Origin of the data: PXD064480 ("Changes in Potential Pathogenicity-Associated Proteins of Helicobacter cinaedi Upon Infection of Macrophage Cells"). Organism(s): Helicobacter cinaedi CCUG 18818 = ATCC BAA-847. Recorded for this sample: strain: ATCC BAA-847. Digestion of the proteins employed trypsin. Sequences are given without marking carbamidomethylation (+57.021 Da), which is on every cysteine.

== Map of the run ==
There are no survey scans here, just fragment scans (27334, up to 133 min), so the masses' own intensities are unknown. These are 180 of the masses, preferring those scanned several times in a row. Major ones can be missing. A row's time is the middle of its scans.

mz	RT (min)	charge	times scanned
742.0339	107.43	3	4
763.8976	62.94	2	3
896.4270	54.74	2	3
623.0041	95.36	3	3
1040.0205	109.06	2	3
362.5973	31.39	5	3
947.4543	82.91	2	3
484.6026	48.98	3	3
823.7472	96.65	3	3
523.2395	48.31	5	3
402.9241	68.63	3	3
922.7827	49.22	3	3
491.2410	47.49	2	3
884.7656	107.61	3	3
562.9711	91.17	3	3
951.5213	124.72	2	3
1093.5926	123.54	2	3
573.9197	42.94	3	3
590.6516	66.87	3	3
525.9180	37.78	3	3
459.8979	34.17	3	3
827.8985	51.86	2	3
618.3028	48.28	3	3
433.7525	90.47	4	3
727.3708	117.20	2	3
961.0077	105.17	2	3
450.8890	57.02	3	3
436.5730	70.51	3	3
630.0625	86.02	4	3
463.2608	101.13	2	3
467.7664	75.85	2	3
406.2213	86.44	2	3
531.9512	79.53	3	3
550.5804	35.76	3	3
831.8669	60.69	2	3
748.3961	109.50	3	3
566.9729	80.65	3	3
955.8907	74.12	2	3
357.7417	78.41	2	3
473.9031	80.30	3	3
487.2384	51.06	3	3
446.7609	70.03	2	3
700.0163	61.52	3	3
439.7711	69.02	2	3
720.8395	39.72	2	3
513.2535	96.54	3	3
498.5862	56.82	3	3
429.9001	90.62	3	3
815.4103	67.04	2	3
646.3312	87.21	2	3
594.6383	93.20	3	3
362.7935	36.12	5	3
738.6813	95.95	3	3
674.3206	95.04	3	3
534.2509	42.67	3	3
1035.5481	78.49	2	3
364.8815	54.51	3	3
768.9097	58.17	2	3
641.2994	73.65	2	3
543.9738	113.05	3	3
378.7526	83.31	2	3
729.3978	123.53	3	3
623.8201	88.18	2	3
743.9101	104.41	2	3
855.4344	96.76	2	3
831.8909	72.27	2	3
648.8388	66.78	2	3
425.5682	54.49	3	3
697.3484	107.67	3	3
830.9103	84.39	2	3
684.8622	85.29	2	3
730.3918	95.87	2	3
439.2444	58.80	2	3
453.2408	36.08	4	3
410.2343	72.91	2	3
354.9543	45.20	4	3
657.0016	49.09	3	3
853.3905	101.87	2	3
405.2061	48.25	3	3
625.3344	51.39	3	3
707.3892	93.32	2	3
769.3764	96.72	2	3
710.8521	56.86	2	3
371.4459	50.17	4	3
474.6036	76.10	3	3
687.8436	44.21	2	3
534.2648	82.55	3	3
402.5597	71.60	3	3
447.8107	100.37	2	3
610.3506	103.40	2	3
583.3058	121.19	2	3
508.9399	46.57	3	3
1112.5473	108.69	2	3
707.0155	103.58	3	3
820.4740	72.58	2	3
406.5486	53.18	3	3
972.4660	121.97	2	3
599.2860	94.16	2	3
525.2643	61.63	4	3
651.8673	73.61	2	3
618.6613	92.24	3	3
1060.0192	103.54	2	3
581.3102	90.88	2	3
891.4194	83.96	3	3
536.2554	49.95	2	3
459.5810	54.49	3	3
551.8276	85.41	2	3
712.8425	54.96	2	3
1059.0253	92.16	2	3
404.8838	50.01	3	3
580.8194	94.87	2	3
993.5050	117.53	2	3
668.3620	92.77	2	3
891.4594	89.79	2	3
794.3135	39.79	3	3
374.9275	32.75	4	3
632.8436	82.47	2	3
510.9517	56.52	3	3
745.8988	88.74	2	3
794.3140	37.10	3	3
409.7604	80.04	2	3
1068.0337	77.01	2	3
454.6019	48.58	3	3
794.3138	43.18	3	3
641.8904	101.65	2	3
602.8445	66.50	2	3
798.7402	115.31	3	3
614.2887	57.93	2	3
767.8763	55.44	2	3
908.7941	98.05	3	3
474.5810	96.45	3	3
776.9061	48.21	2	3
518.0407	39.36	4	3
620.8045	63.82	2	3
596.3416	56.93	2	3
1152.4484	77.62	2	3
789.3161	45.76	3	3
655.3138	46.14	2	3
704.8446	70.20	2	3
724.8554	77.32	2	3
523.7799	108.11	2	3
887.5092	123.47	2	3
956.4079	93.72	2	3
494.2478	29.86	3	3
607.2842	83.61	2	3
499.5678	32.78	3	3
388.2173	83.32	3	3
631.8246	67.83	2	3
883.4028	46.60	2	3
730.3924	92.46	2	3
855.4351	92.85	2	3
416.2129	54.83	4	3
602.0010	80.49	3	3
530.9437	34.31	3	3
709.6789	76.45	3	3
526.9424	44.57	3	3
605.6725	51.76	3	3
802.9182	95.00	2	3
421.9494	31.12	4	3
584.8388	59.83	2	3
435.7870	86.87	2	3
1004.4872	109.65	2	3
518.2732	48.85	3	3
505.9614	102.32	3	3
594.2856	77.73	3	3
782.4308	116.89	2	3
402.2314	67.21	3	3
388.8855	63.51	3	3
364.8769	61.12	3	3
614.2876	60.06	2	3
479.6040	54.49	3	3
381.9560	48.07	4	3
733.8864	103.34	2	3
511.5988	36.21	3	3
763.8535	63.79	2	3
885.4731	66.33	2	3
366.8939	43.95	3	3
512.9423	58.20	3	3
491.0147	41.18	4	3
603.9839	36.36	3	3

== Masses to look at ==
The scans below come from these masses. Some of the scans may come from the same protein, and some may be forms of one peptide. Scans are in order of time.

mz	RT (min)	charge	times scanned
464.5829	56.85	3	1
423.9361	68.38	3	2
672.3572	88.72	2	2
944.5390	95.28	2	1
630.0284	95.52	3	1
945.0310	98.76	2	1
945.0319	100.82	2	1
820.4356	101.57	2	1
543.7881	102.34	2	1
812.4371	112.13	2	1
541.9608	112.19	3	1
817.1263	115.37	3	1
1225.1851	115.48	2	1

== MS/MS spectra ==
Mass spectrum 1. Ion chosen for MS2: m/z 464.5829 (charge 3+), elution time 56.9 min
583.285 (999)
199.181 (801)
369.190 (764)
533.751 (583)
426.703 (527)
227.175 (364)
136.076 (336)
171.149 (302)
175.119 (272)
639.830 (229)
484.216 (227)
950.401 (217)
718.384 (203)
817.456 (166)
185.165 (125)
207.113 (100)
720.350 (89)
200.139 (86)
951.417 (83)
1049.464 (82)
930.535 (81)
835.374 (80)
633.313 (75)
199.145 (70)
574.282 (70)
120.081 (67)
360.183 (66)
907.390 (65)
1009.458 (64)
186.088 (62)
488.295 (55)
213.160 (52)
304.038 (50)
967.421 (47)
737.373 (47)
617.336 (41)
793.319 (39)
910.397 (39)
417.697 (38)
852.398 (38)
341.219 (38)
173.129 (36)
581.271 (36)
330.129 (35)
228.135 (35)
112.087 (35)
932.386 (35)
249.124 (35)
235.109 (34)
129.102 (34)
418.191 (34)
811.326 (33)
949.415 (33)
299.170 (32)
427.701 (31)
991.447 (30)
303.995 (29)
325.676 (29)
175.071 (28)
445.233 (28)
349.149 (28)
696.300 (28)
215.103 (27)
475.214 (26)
Putative peptide: LLVVDDSSTMRR - 99%
Annotation:
| m/z | ion |
|---|---|
| 112.087 | imm R-17 |
| 171.149 | internal VV-28 |
| 175.071 | internal SS |
| 175.119 | y1 |
| 185.165 | internal LV-28 |
| 199.145 | internal VV |
| 199.181 | a2 |
| 213.160 | internal LV |
| 215.103 | internal VD |
| 227.175 | b2 |
| 325.676 | y5^2 |
| 330.129 | internal VDD |
| 360.183 | y6-18^2 |
| 369.190 | y6^2 |
| 417.697 | y7-18^2 |
| 418.191 | y7-17^2 |
| 426.703 | y7^2 |
| 445.233 | y3-17 |
| 475.214 | y8-18^2 |
| 484.216 | y8^2 |
| 533.751 | y9^2 |
| 574.282 | y10-18^2 |
| 583.285 | y10^2 |
| 633.313 | y5-17 |
| 639.830 | y11^2 |
| 720.350 | y6-17 |
| 737.373 | y6 |
| 835.374 | y7-17 |
| 852.398 | y7 |
| 949.415 | y8-18 |
| 950.401 | y8-17 |
| 967.421 | y8 |
| 1049.464 | y9-17 |

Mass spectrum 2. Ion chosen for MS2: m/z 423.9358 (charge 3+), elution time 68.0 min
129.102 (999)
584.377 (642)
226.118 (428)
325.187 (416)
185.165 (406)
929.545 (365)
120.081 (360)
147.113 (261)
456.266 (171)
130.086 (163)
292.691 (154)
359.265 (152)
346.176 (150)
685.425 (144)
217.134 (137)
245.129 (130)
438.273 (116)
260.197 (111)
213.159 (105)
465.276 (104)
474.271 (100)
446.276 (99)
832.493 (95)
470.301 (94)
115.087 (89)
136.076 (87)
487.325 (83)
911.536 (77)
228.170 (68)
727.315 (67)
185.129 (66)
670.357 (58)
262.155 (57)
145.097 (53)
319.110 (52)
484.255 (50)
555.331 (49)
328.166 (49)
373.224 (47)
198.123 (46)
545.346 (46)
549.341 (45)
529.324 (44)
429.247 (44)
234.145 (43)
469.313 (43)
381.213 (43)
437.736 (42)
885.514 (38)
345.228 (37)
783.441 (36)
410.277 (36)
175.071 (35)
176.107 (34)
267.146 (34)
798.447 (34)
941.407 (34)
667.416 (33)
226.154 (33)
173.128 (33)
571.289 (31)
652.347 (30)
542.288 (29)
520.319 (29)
Putative peptide: IVKPFTPQVLK - 99%
Annotation:
| m/z | ion |
|---|---|
| 120.081 | imm F |
| 129.102 | y1-18 |
| 130.086 | y1-17 |
| 147.113 | y1 |
| 185.165 | a2 |
| 198.123 | internal PQ-28 |
| 213.159 | b2 |
| 217.134 | internal PF-28 |
| 226.118 | internal PQ |
| 226.154 | internal KP |
| 228.170 | internal VK |
| 245.129 | internal PF |
| 260.197 | y2 |
| 292.691 | y5^2 |
| 325.187 | internal PQV |
| 328.166 | internal PFT-18 |
| 346.176 | internal PFT |
| 359.265 | y3 |
| 373.224 | internal KPF |
| 438.273 | internal PQVL |
| 465.276 | y8^2 |
| 469.313 | y4-18 |
| 470.301 | y4-17 |
| 474.271 | internal KPFT |
| 487.325 | y4 |
| 520.319 | y9-18^2 |
| 529.324 | y9^2 |
| 571.289 | internal PFTPQ |
| 584.377 | y5 |
| 667.416 | y6-18 |
| 670.357 | internal PFTPQV |
| 685.425 | y6 |
| 832.493 | y7 |
| 911.536 | b8 |
| 929.545 | y8 |

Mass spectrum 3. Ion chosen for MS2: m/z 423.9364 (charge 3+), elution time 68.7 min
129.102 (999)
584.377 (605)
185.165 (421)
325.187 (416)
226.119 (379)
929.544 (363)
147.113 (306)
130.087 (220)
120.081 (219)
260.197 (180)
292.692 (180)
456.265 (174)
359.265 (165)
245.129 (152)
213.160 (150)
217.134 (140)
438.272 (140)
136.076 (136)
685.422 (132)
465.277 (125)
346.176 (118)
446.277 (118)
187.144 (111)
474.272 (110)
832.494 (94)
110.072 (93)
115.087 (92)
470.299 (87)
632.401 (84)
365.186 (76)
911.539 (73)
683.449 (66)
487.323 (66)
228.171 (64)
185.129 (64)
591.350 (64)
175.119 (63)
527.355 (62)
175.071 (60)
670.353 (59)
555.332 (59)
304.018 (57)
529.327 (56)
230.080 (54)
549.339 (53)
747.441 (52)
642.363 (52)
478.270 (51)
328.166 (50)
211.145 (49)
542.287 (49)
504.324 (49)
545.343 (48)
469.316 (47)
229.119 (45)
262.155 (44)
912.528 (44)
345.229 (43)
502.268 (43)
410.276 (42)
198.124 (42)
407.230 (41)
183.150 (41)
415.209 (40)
Same precursor as scan 2. Recurring here: that scan's y4, y5, y5^2, y6, y7, y8, y8^2 and y9^2.
Putative peptide: IVKPFTPQVLK - 99%
Annotation:
| m/z | ion |
|---|---|
| 120.081 | imm F |
| 129.102 | y1-18 |
| 130.087 | y1-17 |
| 147.113 | y1 |
| 185.165 | a2 |
| 198.124 | internal PQ-28 |
| 211.145 | b4-17^2 |
| 213.160 | b2 |
| 217.134 | internal PF-28 |
| 226.119 | internal PQ |
| 228.171 | internal VK |
| 245.129 | internal PF |
| 260.197 | y2 |
| 292.692 | y5^2 |
| 325.187 | internal PQV |
| 328.166 | internal PFT-18 |
| 346.176 | internal PFT |
| 359.265 | y3 |
| 438.272 | internal PQVL |
| 465.277 | y8^2 |
| 469.316 | y4-18 |
| 470.299 | y4-17 |
| 474.272 | internal KPFT |
| 487.323 | y4 |
| 529.327 | y9^2 |
| 584.377 | y5 |
| 670.353 | internal PFTPQV |
| 685.422 | y6 |
| 832.494 | y7 |
| 911.539 | b8 |
| 912.528 | y8-17 |
| 929.544 | y8 |

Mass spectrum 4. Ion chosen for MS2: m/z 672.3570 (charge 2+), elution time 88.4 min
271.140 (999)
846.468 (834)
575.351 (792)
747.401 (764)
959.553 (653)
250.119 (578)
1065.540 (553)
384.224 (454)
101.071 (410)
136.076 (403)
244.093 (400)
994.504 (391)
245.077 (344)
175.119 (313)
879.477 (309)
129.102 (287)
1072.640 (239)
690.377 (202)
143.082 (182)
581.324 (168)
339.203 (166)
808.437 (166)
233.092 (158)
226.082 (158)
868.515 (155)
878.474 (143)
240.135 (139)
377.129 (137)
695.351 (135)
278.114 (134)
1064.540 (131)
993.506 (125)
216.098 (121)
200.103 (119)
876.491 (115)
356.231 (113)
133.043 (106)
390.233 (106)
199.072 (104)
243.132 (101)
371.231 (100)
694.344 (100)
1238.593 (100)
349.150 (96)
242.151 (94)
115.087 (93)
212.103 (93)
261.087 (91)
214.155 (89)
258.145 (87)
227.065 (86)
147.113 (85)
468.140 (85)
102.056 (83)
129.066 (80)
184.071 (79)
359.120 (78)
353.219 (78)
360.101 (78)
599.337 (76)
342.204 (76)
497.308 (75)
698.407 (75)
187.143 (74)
Putative peptide: EKLEVVLGVNED - 90%
Annotation:
| m/z | ion |
|---|---|
| 102.056 | a1 |
| 240.135 | b2-18 |
| 245.077 | y2-18 |
| 258.145 | b2 |
| 353.219 | b3-18 |
| 359.120 | y3-18 |
| 360.101 | y3-17 |
| 371.231 | b3 |
| 377.129 | y3 |
| 581.324 | b5-18 |
| 599.337 | b5 |
| 698.407 | b6 |
| 868.515 | b8 |

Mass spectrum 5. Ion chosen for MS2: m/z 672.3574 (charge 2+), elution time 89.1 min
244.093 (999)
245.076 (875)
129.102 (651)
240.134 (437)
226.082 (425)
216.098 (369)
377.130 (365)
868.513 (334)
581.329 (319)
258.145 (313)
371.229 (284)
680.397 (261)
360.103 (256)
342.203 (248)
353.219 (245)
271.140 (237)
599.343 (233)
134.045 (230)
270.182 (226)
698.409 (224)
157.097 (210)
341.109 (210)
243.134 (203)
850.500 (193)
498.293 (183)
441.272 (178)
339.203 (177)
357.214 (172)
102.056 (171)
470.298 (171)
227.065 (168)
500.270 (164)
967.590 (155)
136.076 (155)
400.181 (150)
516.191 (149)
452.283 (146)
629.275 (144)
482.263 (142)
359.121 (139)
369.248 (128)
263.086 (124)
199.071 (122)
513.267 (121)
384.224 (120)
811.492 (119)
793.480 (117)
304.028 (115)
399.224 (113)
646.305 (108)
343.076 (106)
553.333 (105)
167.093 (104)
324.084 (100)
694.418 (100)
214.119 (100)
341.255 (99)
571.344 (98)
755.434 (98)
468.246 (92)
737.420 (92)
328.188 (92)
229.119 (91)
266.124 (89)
Same precursor as scan 4. The peaks in common include that scan's b2, b3, b5, b6, b8 and y3.
Putative peptide: EKLEVVLGVNED - 99%
Annotation:
| m/z | ion |
|---|---|
| 102.056 | a1 |
| 129.102 | internal GV-28 |
| 134.045 | y1 |
| 157.097 | internal GV |
| 214.119 | internal VN |
| 216.098 | internal NE-28 |
| 226.082 | internal NE-18 |
| 229.119 | internal EV |
| 240.134 | b2-18 |
| 243.134 | internal LE |
| 244.093 | internal NE |
| 245.076 | y2-18 |
| 258.145 | b2 |
| 263.086 | y2 |
| 270.182 | internal VLG |
| 271.140 | internal GVN |
| 328.188 | internal EVV |
| 342.203 | internal LEV |
| 353.219 | b3-18 |
| 359.121 | y3-18 |
| 360.103 | y3-17 |
| 369.248 | internal VVLG |
| 371.229 | b3 |
| 377.130 | y3 |
| 384.224 | internal LGVN |
| 400.181 | internal GVNE |
| 441.272 | internal LEVV |
| 470.298 | internal KLEV |
| 482.263 | b4-18 |
| 500.270 | b4 |
| 516.191 | y5-17 |
| 571.344 | a5 |
| 581.329 | b5-18 |
| 599.343 | b5 |
| 629.275 | y6-17 |
| 646.305 | y6 |
| 680.397 | b6-18 |
| 698.409 | b6 |
| 793.480 | b7-18 |
| 811.492 | b7 |
| 850.500 | b8-18 |
| 868.513 | b8 |
| 967.590 | b9 |

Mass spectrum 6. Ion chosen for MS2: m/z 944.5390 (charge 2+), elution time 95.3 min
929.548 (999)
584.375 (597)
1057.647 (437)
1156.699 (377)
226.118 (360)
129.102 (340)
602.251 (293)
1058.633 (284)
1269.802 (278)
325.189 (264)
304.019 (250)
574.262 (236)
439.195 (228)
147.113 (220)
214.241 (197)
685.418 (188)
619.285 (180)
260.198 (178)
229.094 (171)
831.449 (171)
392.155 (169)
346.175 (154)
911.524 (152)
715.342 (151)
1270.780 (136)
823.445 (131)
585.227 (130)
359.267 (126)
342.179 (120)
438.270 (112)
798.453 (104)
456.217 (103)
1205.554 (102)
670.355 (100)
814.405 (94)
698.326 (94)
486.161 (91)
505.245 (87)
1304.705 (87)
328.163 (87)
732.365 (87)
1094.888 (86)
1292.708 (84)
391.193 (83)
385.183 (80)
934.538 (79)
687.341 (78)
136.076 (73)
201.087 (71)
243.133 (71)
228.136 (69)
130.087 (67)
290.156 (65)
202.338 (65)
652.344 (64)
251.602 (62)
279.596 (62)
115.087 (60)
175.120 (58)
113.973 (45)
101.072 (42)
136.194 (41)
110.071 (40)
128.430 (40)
Against scan 3, this peptide measures about 618.28 Da heavier. Shared peaks include that scan's y1, y2, y3, y5, y6 and y8. Shifted by that mass: scan 3's b2 to 831.449 (b8 here).
Putative peptide: AGVNNYIVKPFTPQVLK - 99%
Annotation:
| m/z | ion |
|---|---|
| 101.072 | a2 |
| 129.102 | y1-18 |
| 130.087 | y1-17 |
| 136.076 | imm Y |
| 147.113 | y1 |
| 226.118 | internal PQ |
| 228.136 | b3 |
| 229.094 | internal NN |
| 260.198 | y2 |
| 325.189 | internal PQV |
| 328.163 | internal VNN |
| 342.179 | b4 |
| 346.175 | internal PFT |
| 359.267 | y3 |
| 385.183 | internal GVNN |
| 392.155 | internal NNY |
| 438.270 | internal PQVL |
| 439.195 | b5-17 |
| 456.217 | b5 |
| 505.245 | internal NNYI |
| 584.375 | y5 |
| 602.251 | b6-17 |
| 619.285 | b6 |
| 670.355 | internal PFTPQV |
| 685.418 | y6 |
| 715.342 | b7-17 |
| 732.365 | b7 |
| 814.405 | b8-17 |
| 831.449 | b8 |
| 911.524 | y8-18 |
| 929.548 | y8 |
| 1057.647 | y9 |
| 1156.699 | y10 |
| 1269.802 | y11 |
| 1304.705 | b12 |

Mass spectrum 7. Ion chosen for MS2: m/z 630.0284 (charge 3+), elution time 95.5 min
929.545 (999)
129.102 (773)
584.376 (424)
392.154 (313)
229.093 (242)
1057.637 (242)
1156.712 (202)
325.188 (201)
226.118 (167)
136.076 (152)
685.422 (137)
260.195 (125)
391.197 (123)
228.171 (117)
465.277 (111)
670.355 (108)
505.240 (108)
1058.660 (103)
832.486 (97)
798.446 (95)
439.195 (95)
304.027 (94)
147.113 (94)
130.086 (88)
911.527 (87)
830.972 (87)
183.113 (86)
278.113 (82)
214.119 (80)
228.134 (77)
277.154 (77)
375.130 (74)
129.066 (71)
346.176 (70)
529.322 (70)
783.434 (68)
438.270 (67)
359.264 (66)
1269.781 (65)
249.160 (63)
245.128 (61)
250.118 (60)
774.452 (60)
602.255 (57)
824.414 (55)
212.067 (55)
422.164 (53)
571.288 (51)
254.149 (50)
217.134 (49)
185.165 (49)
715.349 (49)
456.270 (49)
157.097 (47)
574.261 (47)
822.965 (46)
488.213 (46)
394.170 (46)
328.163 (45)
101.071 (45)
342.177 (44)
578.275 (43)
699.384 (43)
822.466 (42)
Same neutral mass as scan 6, in a different charge state and at about the same time. Shared peaks include that scan's y2, y3, y5, y6, y8, y9, y10 and y11.
Putative peptide: AGVNNYIVKPFTPQVLK - 99%
Annotation:
| m/z | ion |
|---|---|
| 101.071 | a2 |
| 129.066 | b2 |
| 129.102 | y1-18 |
| 130.086 | y1-17 |
| 136.076 | imm Y |
| 147.113 | y1 |
| 157.097 | internal GV |
| 214.119 | internal VN |
| 217.134 | internal PF-28 |
| 226.118 | internal PQ |
| 228.134 | b3 |
| 228.171 | internal VK |
| 229.093 | internal NN |
| 245.128 | internal PF |
| 249.160 | internal YI-28 |
| 250.118 | internal NY-28 |
| 260.195 | y2 |
| 277.154 | internal YI |
| 278.113 | internal NY |
| 325.188 | internal PQV |
| 328.163 | internal VNN |
| 342.177 | b4 |
| 346.176 | internal PFT |
| 359.264 | y3 |
| 391.197 | internal NYI |
| 392.154 | internal NNY |
| 438.270 | internal PQVL |
| 439.195 | b5-17 |
| 456.270 | y8-18^2 |
| 465.277 | y8^2 |
| 505.240 | internal NNYI |
| 529.322 | y9^2 |
| 571.288 | internal PFTPQ |
| 584.376 | y5 |
| 602.255 | b6-17 |
| 670.355 | internal PFTPQV |
| 685.422 | y6 |
| 822.466 | y14-17^2 |
| 822.965 | y14-17^2 M+1 |
| 830.972 | y14^2 |
| 832.486 | y7 |
| 911.527 | y8-18 |
| 929.545 | y8 |
| 1057.637 | y9 |
| 1156.712 | y10 |
| 1269.781 | y11 |

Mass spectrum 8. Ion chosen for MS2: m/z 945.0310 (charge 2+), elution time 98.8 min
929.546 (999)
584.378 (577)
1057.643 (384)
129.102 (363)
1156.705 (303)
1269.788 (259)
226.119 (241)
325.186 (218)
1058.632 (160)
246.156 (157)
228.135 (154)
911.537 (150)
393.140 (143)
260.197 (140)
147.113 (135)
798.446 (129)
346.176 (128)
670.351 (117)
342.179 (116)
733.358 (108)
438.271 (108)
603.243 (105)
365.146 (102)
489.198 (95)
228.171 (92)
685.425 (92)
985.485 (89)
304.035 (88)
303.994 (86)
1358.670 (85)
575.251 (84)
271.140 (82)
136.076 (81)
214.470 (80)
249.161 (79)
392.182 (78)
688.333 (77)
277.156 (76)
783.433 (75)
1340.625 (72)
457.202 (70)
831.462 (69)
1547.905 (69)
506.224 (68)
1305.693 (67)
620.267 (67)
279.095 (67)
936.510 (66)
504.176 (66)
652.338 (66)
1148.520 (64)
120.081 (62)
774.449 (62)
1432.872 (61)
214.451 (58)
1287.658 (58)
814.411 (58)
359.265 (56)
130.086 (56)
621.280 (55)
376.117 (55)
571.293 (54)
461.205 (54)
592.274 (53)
Against scan 6, the neutral mass is about 0.98 Da heavier. Recurring here: that scan's y2, y3, y5, y6, y8, y9, y10 and y11. Moved by the same mass: scan 6's b5 to 457.202, b6 to 620.267, b7 to 733.358, b12 to 1305.693.
Putative peptide: AGVNN(deam)YIVKPFTPQVLK - 95%
Annotation:
| m/z | ion |
|---|---|
| 120.081 | imm F |
| 129.102 | y1-18 |
| 130.086 | y1-17 |
| 136.076 | imm Y |
| 147.113 | y1 |
| 226.119 | internal PQ |
| 228.135 | b3 |
| 228.171 | internal VK |
| 249.161 | internal YI-28 |
| 260.197 | y2 |
| 271.140 | internal GVN |
| 277.156 | internal YI |
| 325.186 | internal PQV |
| 342.179 | b4 |
| 346.176 | internal PFT |
| 359.265 | y3 |
| 392.182 | internal N(deam)YI |
| 393.140 | internal NN(deam)Y |
| 438.271 | internal PQVL |
| 457.202 | b5 |
| 506.224 | internal NN(deam)YI |
| 571.293 | internal PFTPQ |
| 584.378 | y5 |
| 592.274 | a6 |
| 603.243 | b6-17 |
| 620.267 | b6 |
| 685.425 | y6 |
| 733.358 | b7 |
| 774.449 | y13^2 |
| 814.411 | b8-18 |
| 831.462 | y14^2 |
| 911.537 | y8-18 |
| 929.546 | y8 |
| 936.510 | p-17^2 |
| 1057.643 | y9 |
| 1156.705 | y10 |
| 1269.788 | y11 |
| 1287.658 | b12-18 |
| 1305.693 | b12 |
| 1432.872 | y12 |
| 1547.905 | y13 |

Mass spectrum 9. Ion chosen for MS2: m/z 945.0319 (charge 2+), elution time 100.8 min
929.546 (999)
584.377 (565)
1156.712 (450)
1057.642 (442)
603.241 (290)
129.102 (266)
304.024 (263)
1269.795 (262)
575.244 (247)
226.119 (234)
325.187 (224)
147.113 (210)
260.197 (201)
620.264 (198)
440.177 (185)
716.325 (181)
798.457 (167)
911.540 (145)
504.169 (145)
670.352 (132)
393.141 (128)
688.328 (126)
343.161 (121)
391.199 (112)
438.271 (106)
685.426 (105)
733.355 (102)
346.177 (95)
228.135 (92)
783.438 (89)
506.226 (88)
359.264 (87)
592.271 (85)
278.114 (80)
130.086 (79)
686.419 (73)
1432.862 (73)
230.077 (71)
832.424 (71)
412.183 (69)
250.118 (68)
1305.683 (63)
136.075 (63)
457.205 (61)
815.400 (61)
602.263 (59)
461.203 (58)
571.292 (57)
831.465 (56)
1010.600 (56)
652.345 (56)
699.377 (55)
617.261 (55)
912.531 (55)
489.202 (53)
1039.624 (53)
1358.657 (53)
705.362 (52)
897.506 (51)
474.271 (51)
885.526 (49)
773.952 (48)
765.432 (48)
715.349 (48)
Same precursor as scan 8, but 2 min later. A modification may sit on another residue here, which would move the fragments between the two sites. Shared peaks include scan 8's y5, y6, y8, y9, y10, y11, y12 and y14^2.
Putative peptide: AGVN(deam)NYIVKPFTPQVLK - 99%
Annotation:
| m/z | ion |
|---|---|
| 129.102 | y1-18 |
| 130.086 | y1-17 |
| 136.075 | imm Y |
| 147.113 | y1 |
| 226.119 | internal PQ |
| 228.135 | b3 |
| 230.077 | internal N(deam)N |
| 250.118 | internal NY-28 |
| 260.197 | y2 |
| 278.114 | internal NY |
| 325.187 | internal PQV |
| 343.161 | b4 |
| 346.177 | internal PFT |
| 359.264 | y3 |
| 391.199 | internal NYI |
| 393.141 | internal N(deam)NY |
| 438.271 | internal PQVL |
| 440.177 | b5-17 |
| 457.205 | b5 |
| 474.271 | internal KPFT |
| 506.226 | internal N(deam)NYI |
| 571.292 | internal PFTPQ |
| 584.377 | y5 |
| 592.271 | a6 |
| 602.263 | b6-18 |
| 603.241 | b6-17 |
| 620.264 | b6 |
| 670.352 | internal PFTPQV |
| 685.426 | y6 |
| 705.362 | a7 |
| 716.325 | b7-17 |
| 733.355 | b7 |
| 773.952 | y13^2 |
| 815.400 | b8-17 |
| 831.465 | y14^2 |
| 832.424 | b8 |
| 911.540 | y8-18 |
| 929.546 | y8 |
| 1039.624 | y9-18 |
| 1057.642 | y9 |
| 1156.712 | y10 |
| 1269.795 | y11 |
| 1305.683 | b12 |
| 1432.862 | y12 |

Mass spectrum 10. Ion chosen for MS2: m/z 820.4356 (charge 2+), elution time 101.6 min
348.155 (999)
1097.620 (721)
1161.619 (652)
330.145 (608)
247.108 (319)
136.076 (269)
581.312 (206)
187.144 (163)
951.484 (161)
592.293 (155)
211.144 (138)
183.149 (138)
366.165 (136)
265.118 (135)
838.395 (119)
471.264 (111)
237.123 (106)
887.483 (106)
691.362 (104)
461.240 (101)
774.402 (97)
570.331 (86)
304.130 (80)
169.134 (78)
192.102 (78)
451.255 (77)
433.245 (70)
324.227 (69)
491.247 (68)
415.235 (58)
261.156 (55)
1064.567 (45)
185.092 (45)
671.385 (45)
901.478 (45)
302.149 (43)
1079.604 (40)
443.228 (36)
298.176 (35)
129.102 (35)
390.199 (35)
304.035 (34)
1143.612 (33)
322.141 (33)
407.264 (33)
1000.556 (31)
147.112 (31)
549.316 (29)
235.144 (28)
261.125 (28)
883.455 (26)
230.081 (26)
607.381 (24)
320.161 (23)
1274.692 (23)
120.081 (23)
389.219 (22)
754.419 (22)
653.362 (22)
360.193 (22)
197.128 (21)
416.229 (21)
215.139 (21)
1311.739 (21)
Putative peptide: YTTIPIIM(ox)VTTEGGK - 99%
Annotation:
| m/z | ion |
|---|---|
| 129.102 | y1-18 |
| 136.076 | imm Y |
| 147.112 | y1 |
| 183.149 | internal IP-28 |
| 187.144 | internal TI-28 |
| 197.128 | internal TI-18 |
| 211.144 | internal IP |
| 215.139 | internal TI |
| 237.123 | a2 |
| 247.108 | b2-18 |
| 261.125 | internal IM(ox) |
| 261.156 | y3 |
| 265.118 | b2 |
| 324.227 | internal IPI |
| 348.155 | b3-18 |
| 360.193 | internal IM(ox)V |
| 366.165 | b3 |
| 390.199 | y4 |
| 461.240 | b4-18 |
| 471.264 | internal PIIM(ox) |
| 491.247 | y5 |
| 549.316 | y11-64^2 |
| 570.331 | internal PIIM(ox)V |
| 581.312 | y11^2 |
| 592.293 | y6 |
| 691.362 | y7 |
| 774.402 | y8-64 |
| 838.395 | y8 |
| 887.483 | y9-64 |
| 951.484 | y9 |
| 1064.567 | y10 |
| 1097.620 | y11-64 |
| 1143.612 | y11-18 |
| 1161.619 | y11 |
| 1274.692 | y12 |

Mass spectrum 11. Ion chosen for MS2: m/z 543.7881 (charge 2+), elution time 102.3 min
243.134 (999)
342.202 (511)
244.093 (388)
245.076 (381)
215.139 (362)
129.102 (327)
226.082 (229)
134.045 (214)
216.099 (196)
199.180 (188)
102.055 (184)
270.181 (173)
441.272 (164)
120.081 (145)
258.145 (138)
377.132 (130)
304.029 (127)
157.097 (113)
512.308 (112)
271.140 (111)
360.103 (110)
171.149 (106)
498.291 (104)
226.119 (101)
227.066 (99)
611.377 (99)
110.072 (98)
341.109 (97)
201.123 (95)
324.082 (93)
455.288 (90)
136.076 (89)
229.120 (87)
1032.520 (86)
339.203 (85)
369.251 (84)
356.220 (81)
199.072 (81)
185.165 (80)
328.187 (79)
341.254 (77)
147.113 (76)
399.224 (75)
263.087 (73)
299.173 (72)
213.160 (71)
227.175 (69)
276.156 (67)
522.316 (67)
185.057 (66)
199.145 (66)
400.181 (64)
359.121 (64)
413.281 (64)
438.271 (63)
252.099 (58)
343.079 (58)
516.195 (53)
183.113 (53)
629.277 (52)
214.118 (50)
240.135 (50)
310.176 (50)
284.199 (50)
Relative to scan 4, the neutral mass is about 257.14 Da lighter. The peaks in common include scan 4's y3. Shifted by that mass: scan 4's b5 to 342.202 (b3 here), b6 to 441.272 (b4 here), b8 to 611.377 (b6 here).
Putative peptide: LEVVLGVNED - 99%
Annotation:
| m/z | ion |
|---|---|
| 102.055 | imm E |
| 134.045 | y1 |
| 215.139 | a2 |
| 243.134 | b2 |
| 245.076 | y2-18 |
| 263.087 | y2 |
| 270.181 | internal VLG |
| 271.140 | internal GVN |
| 310.176 | internal EVV-18 |
| 328.187 | internal EVV |
| 342.202 | b3 |
| 359.121 | y3-18 |
| 360.103 | y3-17 |
| 369.251 | internal VVLG |
| 377.132 | y3 |
| 400.181 | internal GVNE |
| 441.272 | b4 |
| 516.195 | y5-17 |
| 611.377 | b6 |
| 629.277 | y6-17 |

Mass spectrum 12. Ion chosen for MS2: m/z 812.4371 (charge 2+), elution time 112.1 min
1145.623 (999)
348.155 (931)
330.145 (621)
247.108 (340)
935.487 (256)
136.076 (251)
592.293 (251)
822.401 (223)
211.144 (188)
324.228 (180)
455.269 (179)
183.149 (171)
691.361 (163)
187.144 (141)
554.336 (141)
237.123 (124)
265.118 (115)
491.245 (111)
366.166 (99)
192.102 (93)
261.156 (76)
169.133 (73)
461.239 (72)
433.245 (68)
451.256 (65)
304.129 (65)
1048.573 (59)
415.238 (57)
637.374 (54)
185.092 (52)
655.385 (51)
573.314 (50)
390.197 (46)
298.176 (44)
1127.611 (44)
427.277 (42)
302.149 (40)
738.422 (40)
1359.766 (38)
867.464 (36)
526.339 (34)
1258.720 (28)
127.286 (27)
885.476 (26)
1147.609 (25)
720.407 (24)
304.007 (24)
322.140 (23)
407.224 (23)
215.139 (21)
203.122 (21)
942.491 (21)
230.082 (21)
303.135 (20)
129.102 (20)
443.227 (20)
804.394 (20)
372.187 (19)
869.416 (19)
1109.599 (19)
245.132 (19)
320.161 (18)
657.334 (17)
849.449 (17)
Compared with scan 10, the neutral mass is about 16.00 Da lighter. The peaks in common include that scan's b2, b3, y3, y4, y5, y6 and y7. Moved by the same mass, divided by the ion's charge: scan 10's y8 to 822.401, y9 to 935.487, y10 to 1048.573, y11 to 1145.623, y11^2 to 573.314.
Putative peptide: YTTIPIIMVTTEGGK - 99%
Annotation:
| m/z | ion |
|---|---|
| 129.102 | y1-18 |
| 136.076 | imm Y |
| 183.149 | internal IP-28 |
| 187.144 | internal TI-28 |
| 211.144 | internal IP |
| 215.139 | internal TI |
| 237.123 | a2 |
| 245.132 | internal IM |
| 247.108 | b2-18 |
| 261.156 | y3 |
| 265.118 | b2 |
| 324.228 | internal IPI |
| 348.155 | b3-18 |
| 366.166 | b3 |
| 372.187 | y4-18 |
| 390.197 | y4 |
| 455.269 | internal PIIM |
| 461.239 | b4-18 |
| 491.245 | y5 |
| 554.336 | internal PIIMV |
| 573.314 | y11^2 |
| 592.293 | y6 |
| 655.385 | internal PIIMVT |
| 691.361 | y7 |
| 804.394 | y8-18 |
| 822.401 | y8 |
| 935.487 | y9 |
| 1048.573 | y10 |
| 1127.611 | y11-18 |
| 1145.623 | y11 |
| 1359.766 | y13 |

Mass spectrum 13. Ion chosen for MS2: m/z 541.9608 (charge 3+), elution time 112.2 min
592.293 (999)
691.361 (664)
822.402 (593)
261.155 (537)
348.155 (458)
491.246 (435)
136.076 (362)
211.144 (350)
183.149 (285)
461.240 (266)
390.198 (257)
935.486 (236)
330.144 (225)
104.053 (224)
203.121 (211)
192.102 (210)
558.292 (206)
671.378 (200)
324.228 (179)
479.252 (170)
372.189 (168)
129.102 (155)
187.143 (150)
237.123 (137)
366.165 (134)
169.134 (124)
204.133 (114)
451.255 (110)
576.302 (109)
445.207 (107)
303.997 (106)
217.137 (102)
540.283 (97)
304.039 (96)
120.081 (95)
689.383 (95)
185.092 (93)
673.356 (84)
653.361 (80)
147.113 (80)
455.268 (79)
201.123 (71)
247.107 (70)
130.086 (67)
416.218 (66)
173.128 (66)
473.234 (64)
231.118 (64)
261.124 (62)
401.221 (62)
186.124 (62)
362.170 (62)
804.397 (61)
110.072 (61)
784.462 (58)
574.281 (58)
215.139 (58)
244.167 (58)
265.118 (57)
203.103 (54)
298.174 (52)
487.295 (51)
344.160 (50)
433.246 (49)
The same neutral mass as scan 12, at another charge and at about the same time. Recurring here: scan 12's b3, y3, y4, y5, y6, y7, y8 and y9.
Putative peptide: YTTIPIIMVTTEGGK - 99%
Annotation:
| m/z | ion |
|---|---|
| 104.053 | imm M |
| 129.102 | y1-18 |
| 130.086 | y1-17 |
| 136.076 | imm Y |
| 147.113 | y1 |
| 173.128 | internal VT-28 |
| 183.149 | internal IP-28 |
| 185.092 | internal TT-18 |
| 186.124 | y2-18 |
| 187.143 | internal TI-28 |
| 201.123 | internal VT |
| 203.103 | internal TT |
| 203.121 | internal MV-28 |
| 204.133 | y2 |
| 211.144 | internal IP |
| 215.139 | internal TI |
| 231.118 | internal MV |
| 237.123 | a2 |
| 247.107 | b2-18 |
| 261.155 | y3 |
| 265.118 | b2 |
| 324.228 | internal IPI |
| 348.155 | b3-18 |
| 366.165 | b3 |
| 372.189 | y4-18 |
| 390.198 | y4 |
| 451.255 | a4 |
| 455.268 | internal PIIM |
| 461.240 | b4-18 |
| 473.234 | y5-18 |
| 479.252 | b4 |
| 491.246 | y5 |
| 558.292 | b5-18 |
| 574.281 | y6-18 |
| 576.302 | b5 |
| 592.293 | y6 |
| 671.378 | b6-18 |
| 673.356 | y7-18 |
| 689.383 | b6 |
| 691.361 | y7 |
| 784.462 | b7-18 |
| 804.397 | y8-18 |
| 822.402 | y8 |
| 935.486 | y9 |

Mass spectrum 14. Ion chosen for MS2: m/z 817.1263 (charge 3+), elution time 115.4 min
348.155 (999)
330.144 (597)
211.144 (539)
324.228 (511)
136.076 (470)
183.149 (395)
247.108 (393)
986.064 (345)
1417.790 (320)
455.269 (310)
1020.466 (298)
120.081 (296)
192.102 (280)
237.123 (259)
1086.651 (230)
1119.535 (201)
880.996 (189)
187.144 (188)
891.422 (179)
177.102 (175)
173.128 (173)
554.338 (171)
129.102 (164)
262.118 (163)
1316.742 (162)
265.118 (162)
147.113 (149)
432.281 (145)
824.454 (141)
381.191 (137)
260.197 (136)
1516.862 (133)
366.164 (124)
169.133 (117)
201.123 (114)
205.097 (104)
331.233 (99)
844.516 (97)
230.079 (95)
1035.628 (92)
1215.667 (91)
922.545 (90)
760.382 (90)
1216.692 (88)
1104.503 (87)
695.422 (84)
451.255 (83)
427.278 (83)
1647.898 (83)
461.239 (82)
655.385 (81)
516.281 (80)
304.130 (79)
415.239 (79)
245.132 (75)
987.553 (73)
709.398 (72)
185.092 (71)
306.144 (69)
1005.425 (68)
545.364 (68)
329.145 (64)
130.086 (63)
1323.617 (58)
Against scan 13, the neutral mass is about 825.50 Da heavier. Shared peaks include scan 13's b2, b3 and y1. Moved by the same mass: scan 13's y3 to 1086.651 (y11 here), y5 to 1316.742 (y13 here), y6 to 1417.790 (y14 here), y7 to 1516.862 (y15 here), y8 to 1647.898 (y16 here).
Putative peptide: YTTIPIIMVTTEGGKAEVITALK - 99%
Annotation:
| m/z | ion |
|---|---|
| 129.102 | y1-18 |
| 130.086 | y1-17 |
| 136.076 | imm Y |
| 147.113 | y1 |
| 173.128 | internal VT-28 |
| 183.149 | internal IP-28 |
| 201.123 | internal VT |
| 211.144 | internal IP |
| 237.123 | a2 |
| 245.132 | internal IM |
| 247.108 | b2-18 |
| 260.197 | y2 |
| 265.118 | b2 |
| 324.228 | internal IPI |
| 331.233 | y3 |
| 348.155 | b3-18 |
| 366.164 | b3 |
| 432.281 | y4 |
| 455.269 | internal PIIM |
| 461.239 | b4-18 |
| 545.364 | y5 |
| 554.338 | internal PIIMV |
| 655.385 | internal PIIMVT |
| 709.398 | y14^2 |
| 824.454 | y16^2 |
| 844.516 | y8 |
| 880.996 | y17^2 |
| 986.064 | y19^2 |
| 1086.651 | y11 |
| 1316.742 | y13 |
| 1417.790 | y14 |
| 1516.862 | y15 |
| 1647.898 | y16 |

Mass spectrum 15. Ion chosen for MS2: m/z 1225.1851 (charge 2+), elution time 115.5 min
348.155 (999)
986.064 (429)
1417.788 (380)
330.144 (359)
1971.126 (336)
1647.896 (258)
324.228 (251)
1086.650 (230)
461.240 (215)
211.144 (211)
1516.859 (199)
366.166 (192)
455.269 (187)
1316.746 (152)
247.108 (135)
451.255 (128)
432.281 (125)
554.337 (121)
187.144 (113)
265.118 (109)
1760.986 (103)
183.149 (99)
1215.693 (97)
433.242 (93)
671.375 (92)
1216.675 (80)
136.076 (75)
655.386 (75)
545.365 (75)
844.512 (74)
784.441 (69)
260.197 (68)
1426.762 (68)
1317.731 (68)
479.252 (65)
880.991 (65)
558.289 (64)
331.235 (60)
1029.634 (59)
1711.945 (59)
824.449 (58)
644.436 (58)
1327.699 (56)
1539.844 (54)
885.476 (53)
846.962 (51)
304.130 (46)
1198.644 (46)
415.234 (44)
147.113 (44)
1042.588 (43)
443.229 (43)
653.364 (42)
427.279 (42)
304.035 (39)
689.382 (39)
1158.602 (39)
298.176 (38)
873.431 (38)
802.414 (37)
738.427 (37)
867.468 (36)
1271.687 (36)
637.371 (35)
The same neutral mass as scan 14, at another charge and at about the same time. The peaks in common include scan 14's y11, y13, y14, y15, y16, y16^2, y17^2 and y19^2.
Putative peptide: YTTIPIIMVTTEGGKAEVITALK - 99%
Annotation:
| m/z | ion |
|---|---|
| 136.076 | imm Y |
| 147.113 | y1 |
| 183.149 | internal IP-28 |
| 211.144 | internal IP |
| 247.108 | b2-18 |
| 260.197 | y2 |
| 265.118 | b2 |
| 324.228 | internal IPI |
| 331.235 | y3 |
| 348.155 | b3-18 |
| 366.166 | b3 |
| 432.281 | y4 |
| 451.255 | a4 |
| 455.269 | internal PIIM |
| 461.240 | b4-18 |
| 479.252 | b4 |
| 545.365 | y5 |
| 554.337 | internal PIIMV |
| 558.289 | b5-18 |
| 644.436 | y6 |
| 655.386 | internal PIIMVT |
| 671.375 | b6-18 |
| 689.382 | b6 |
| 824.449 | y16^2 |
| 844.512 | y8 |
| 880.991 | y17^2 |
| 986.064 | y19^2 |
| 1029.634 | y10 |
| 1086.650 | y11 |
| 1215.693 | y12 |
| 1216.675 | p-17^2 |
| 1316.746 | y13 |
| 1417.788 | y14 |
| 1516.859 | y15 |
| 1647.896 | y16 |
| 1760.986 | y17 |
| 1971.126 | y19 |

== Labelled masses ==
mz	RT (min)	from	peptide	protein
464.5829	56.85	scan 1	LLVVDDSSTMRR	cheY
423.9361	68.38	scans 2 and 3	IVKPFTPQVLK	cheY
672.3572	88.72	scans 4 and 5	EKLEVVLGVNED	cheY
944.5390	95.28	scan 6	AGVNNYIVKPFTPQVLK	cheY
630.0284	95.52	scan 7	AGVNNYIVKPFTPQVLK	cheY
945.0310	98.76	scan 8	AGVNN(deam)YIVKPFTPQVLK	cheY
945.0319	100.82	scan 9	AGVN(deam)NYIVKPFTPQVLK	cheY
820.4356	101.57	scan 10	YTTIPIIM(ox)VTTEGGK	cheY
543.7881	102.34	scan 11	LEVVLGVNED	cheY
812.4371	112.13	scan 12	YTTIPIIMVTTEGGK	cheY
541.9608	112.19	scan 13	YTTIPIIMVTTEGGK	cheY
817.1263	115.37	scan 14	YTTIPIIMVTTEGGKAEVITALK	cheY
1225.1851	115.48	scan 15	YTTIPIIMVTTEGGKAEVITALK	cheY

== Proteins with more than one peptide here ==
- Scans 1, 2, 3, 4, 5, 6, 7, 8, 9, 10, 11, 12, 13, 14 and 15: 7 peptides of Chemotaxis protein CheY (cheY, A0AAI8MKZ0). These scans cover residues 3-14 and 74-125 of its 125 residues.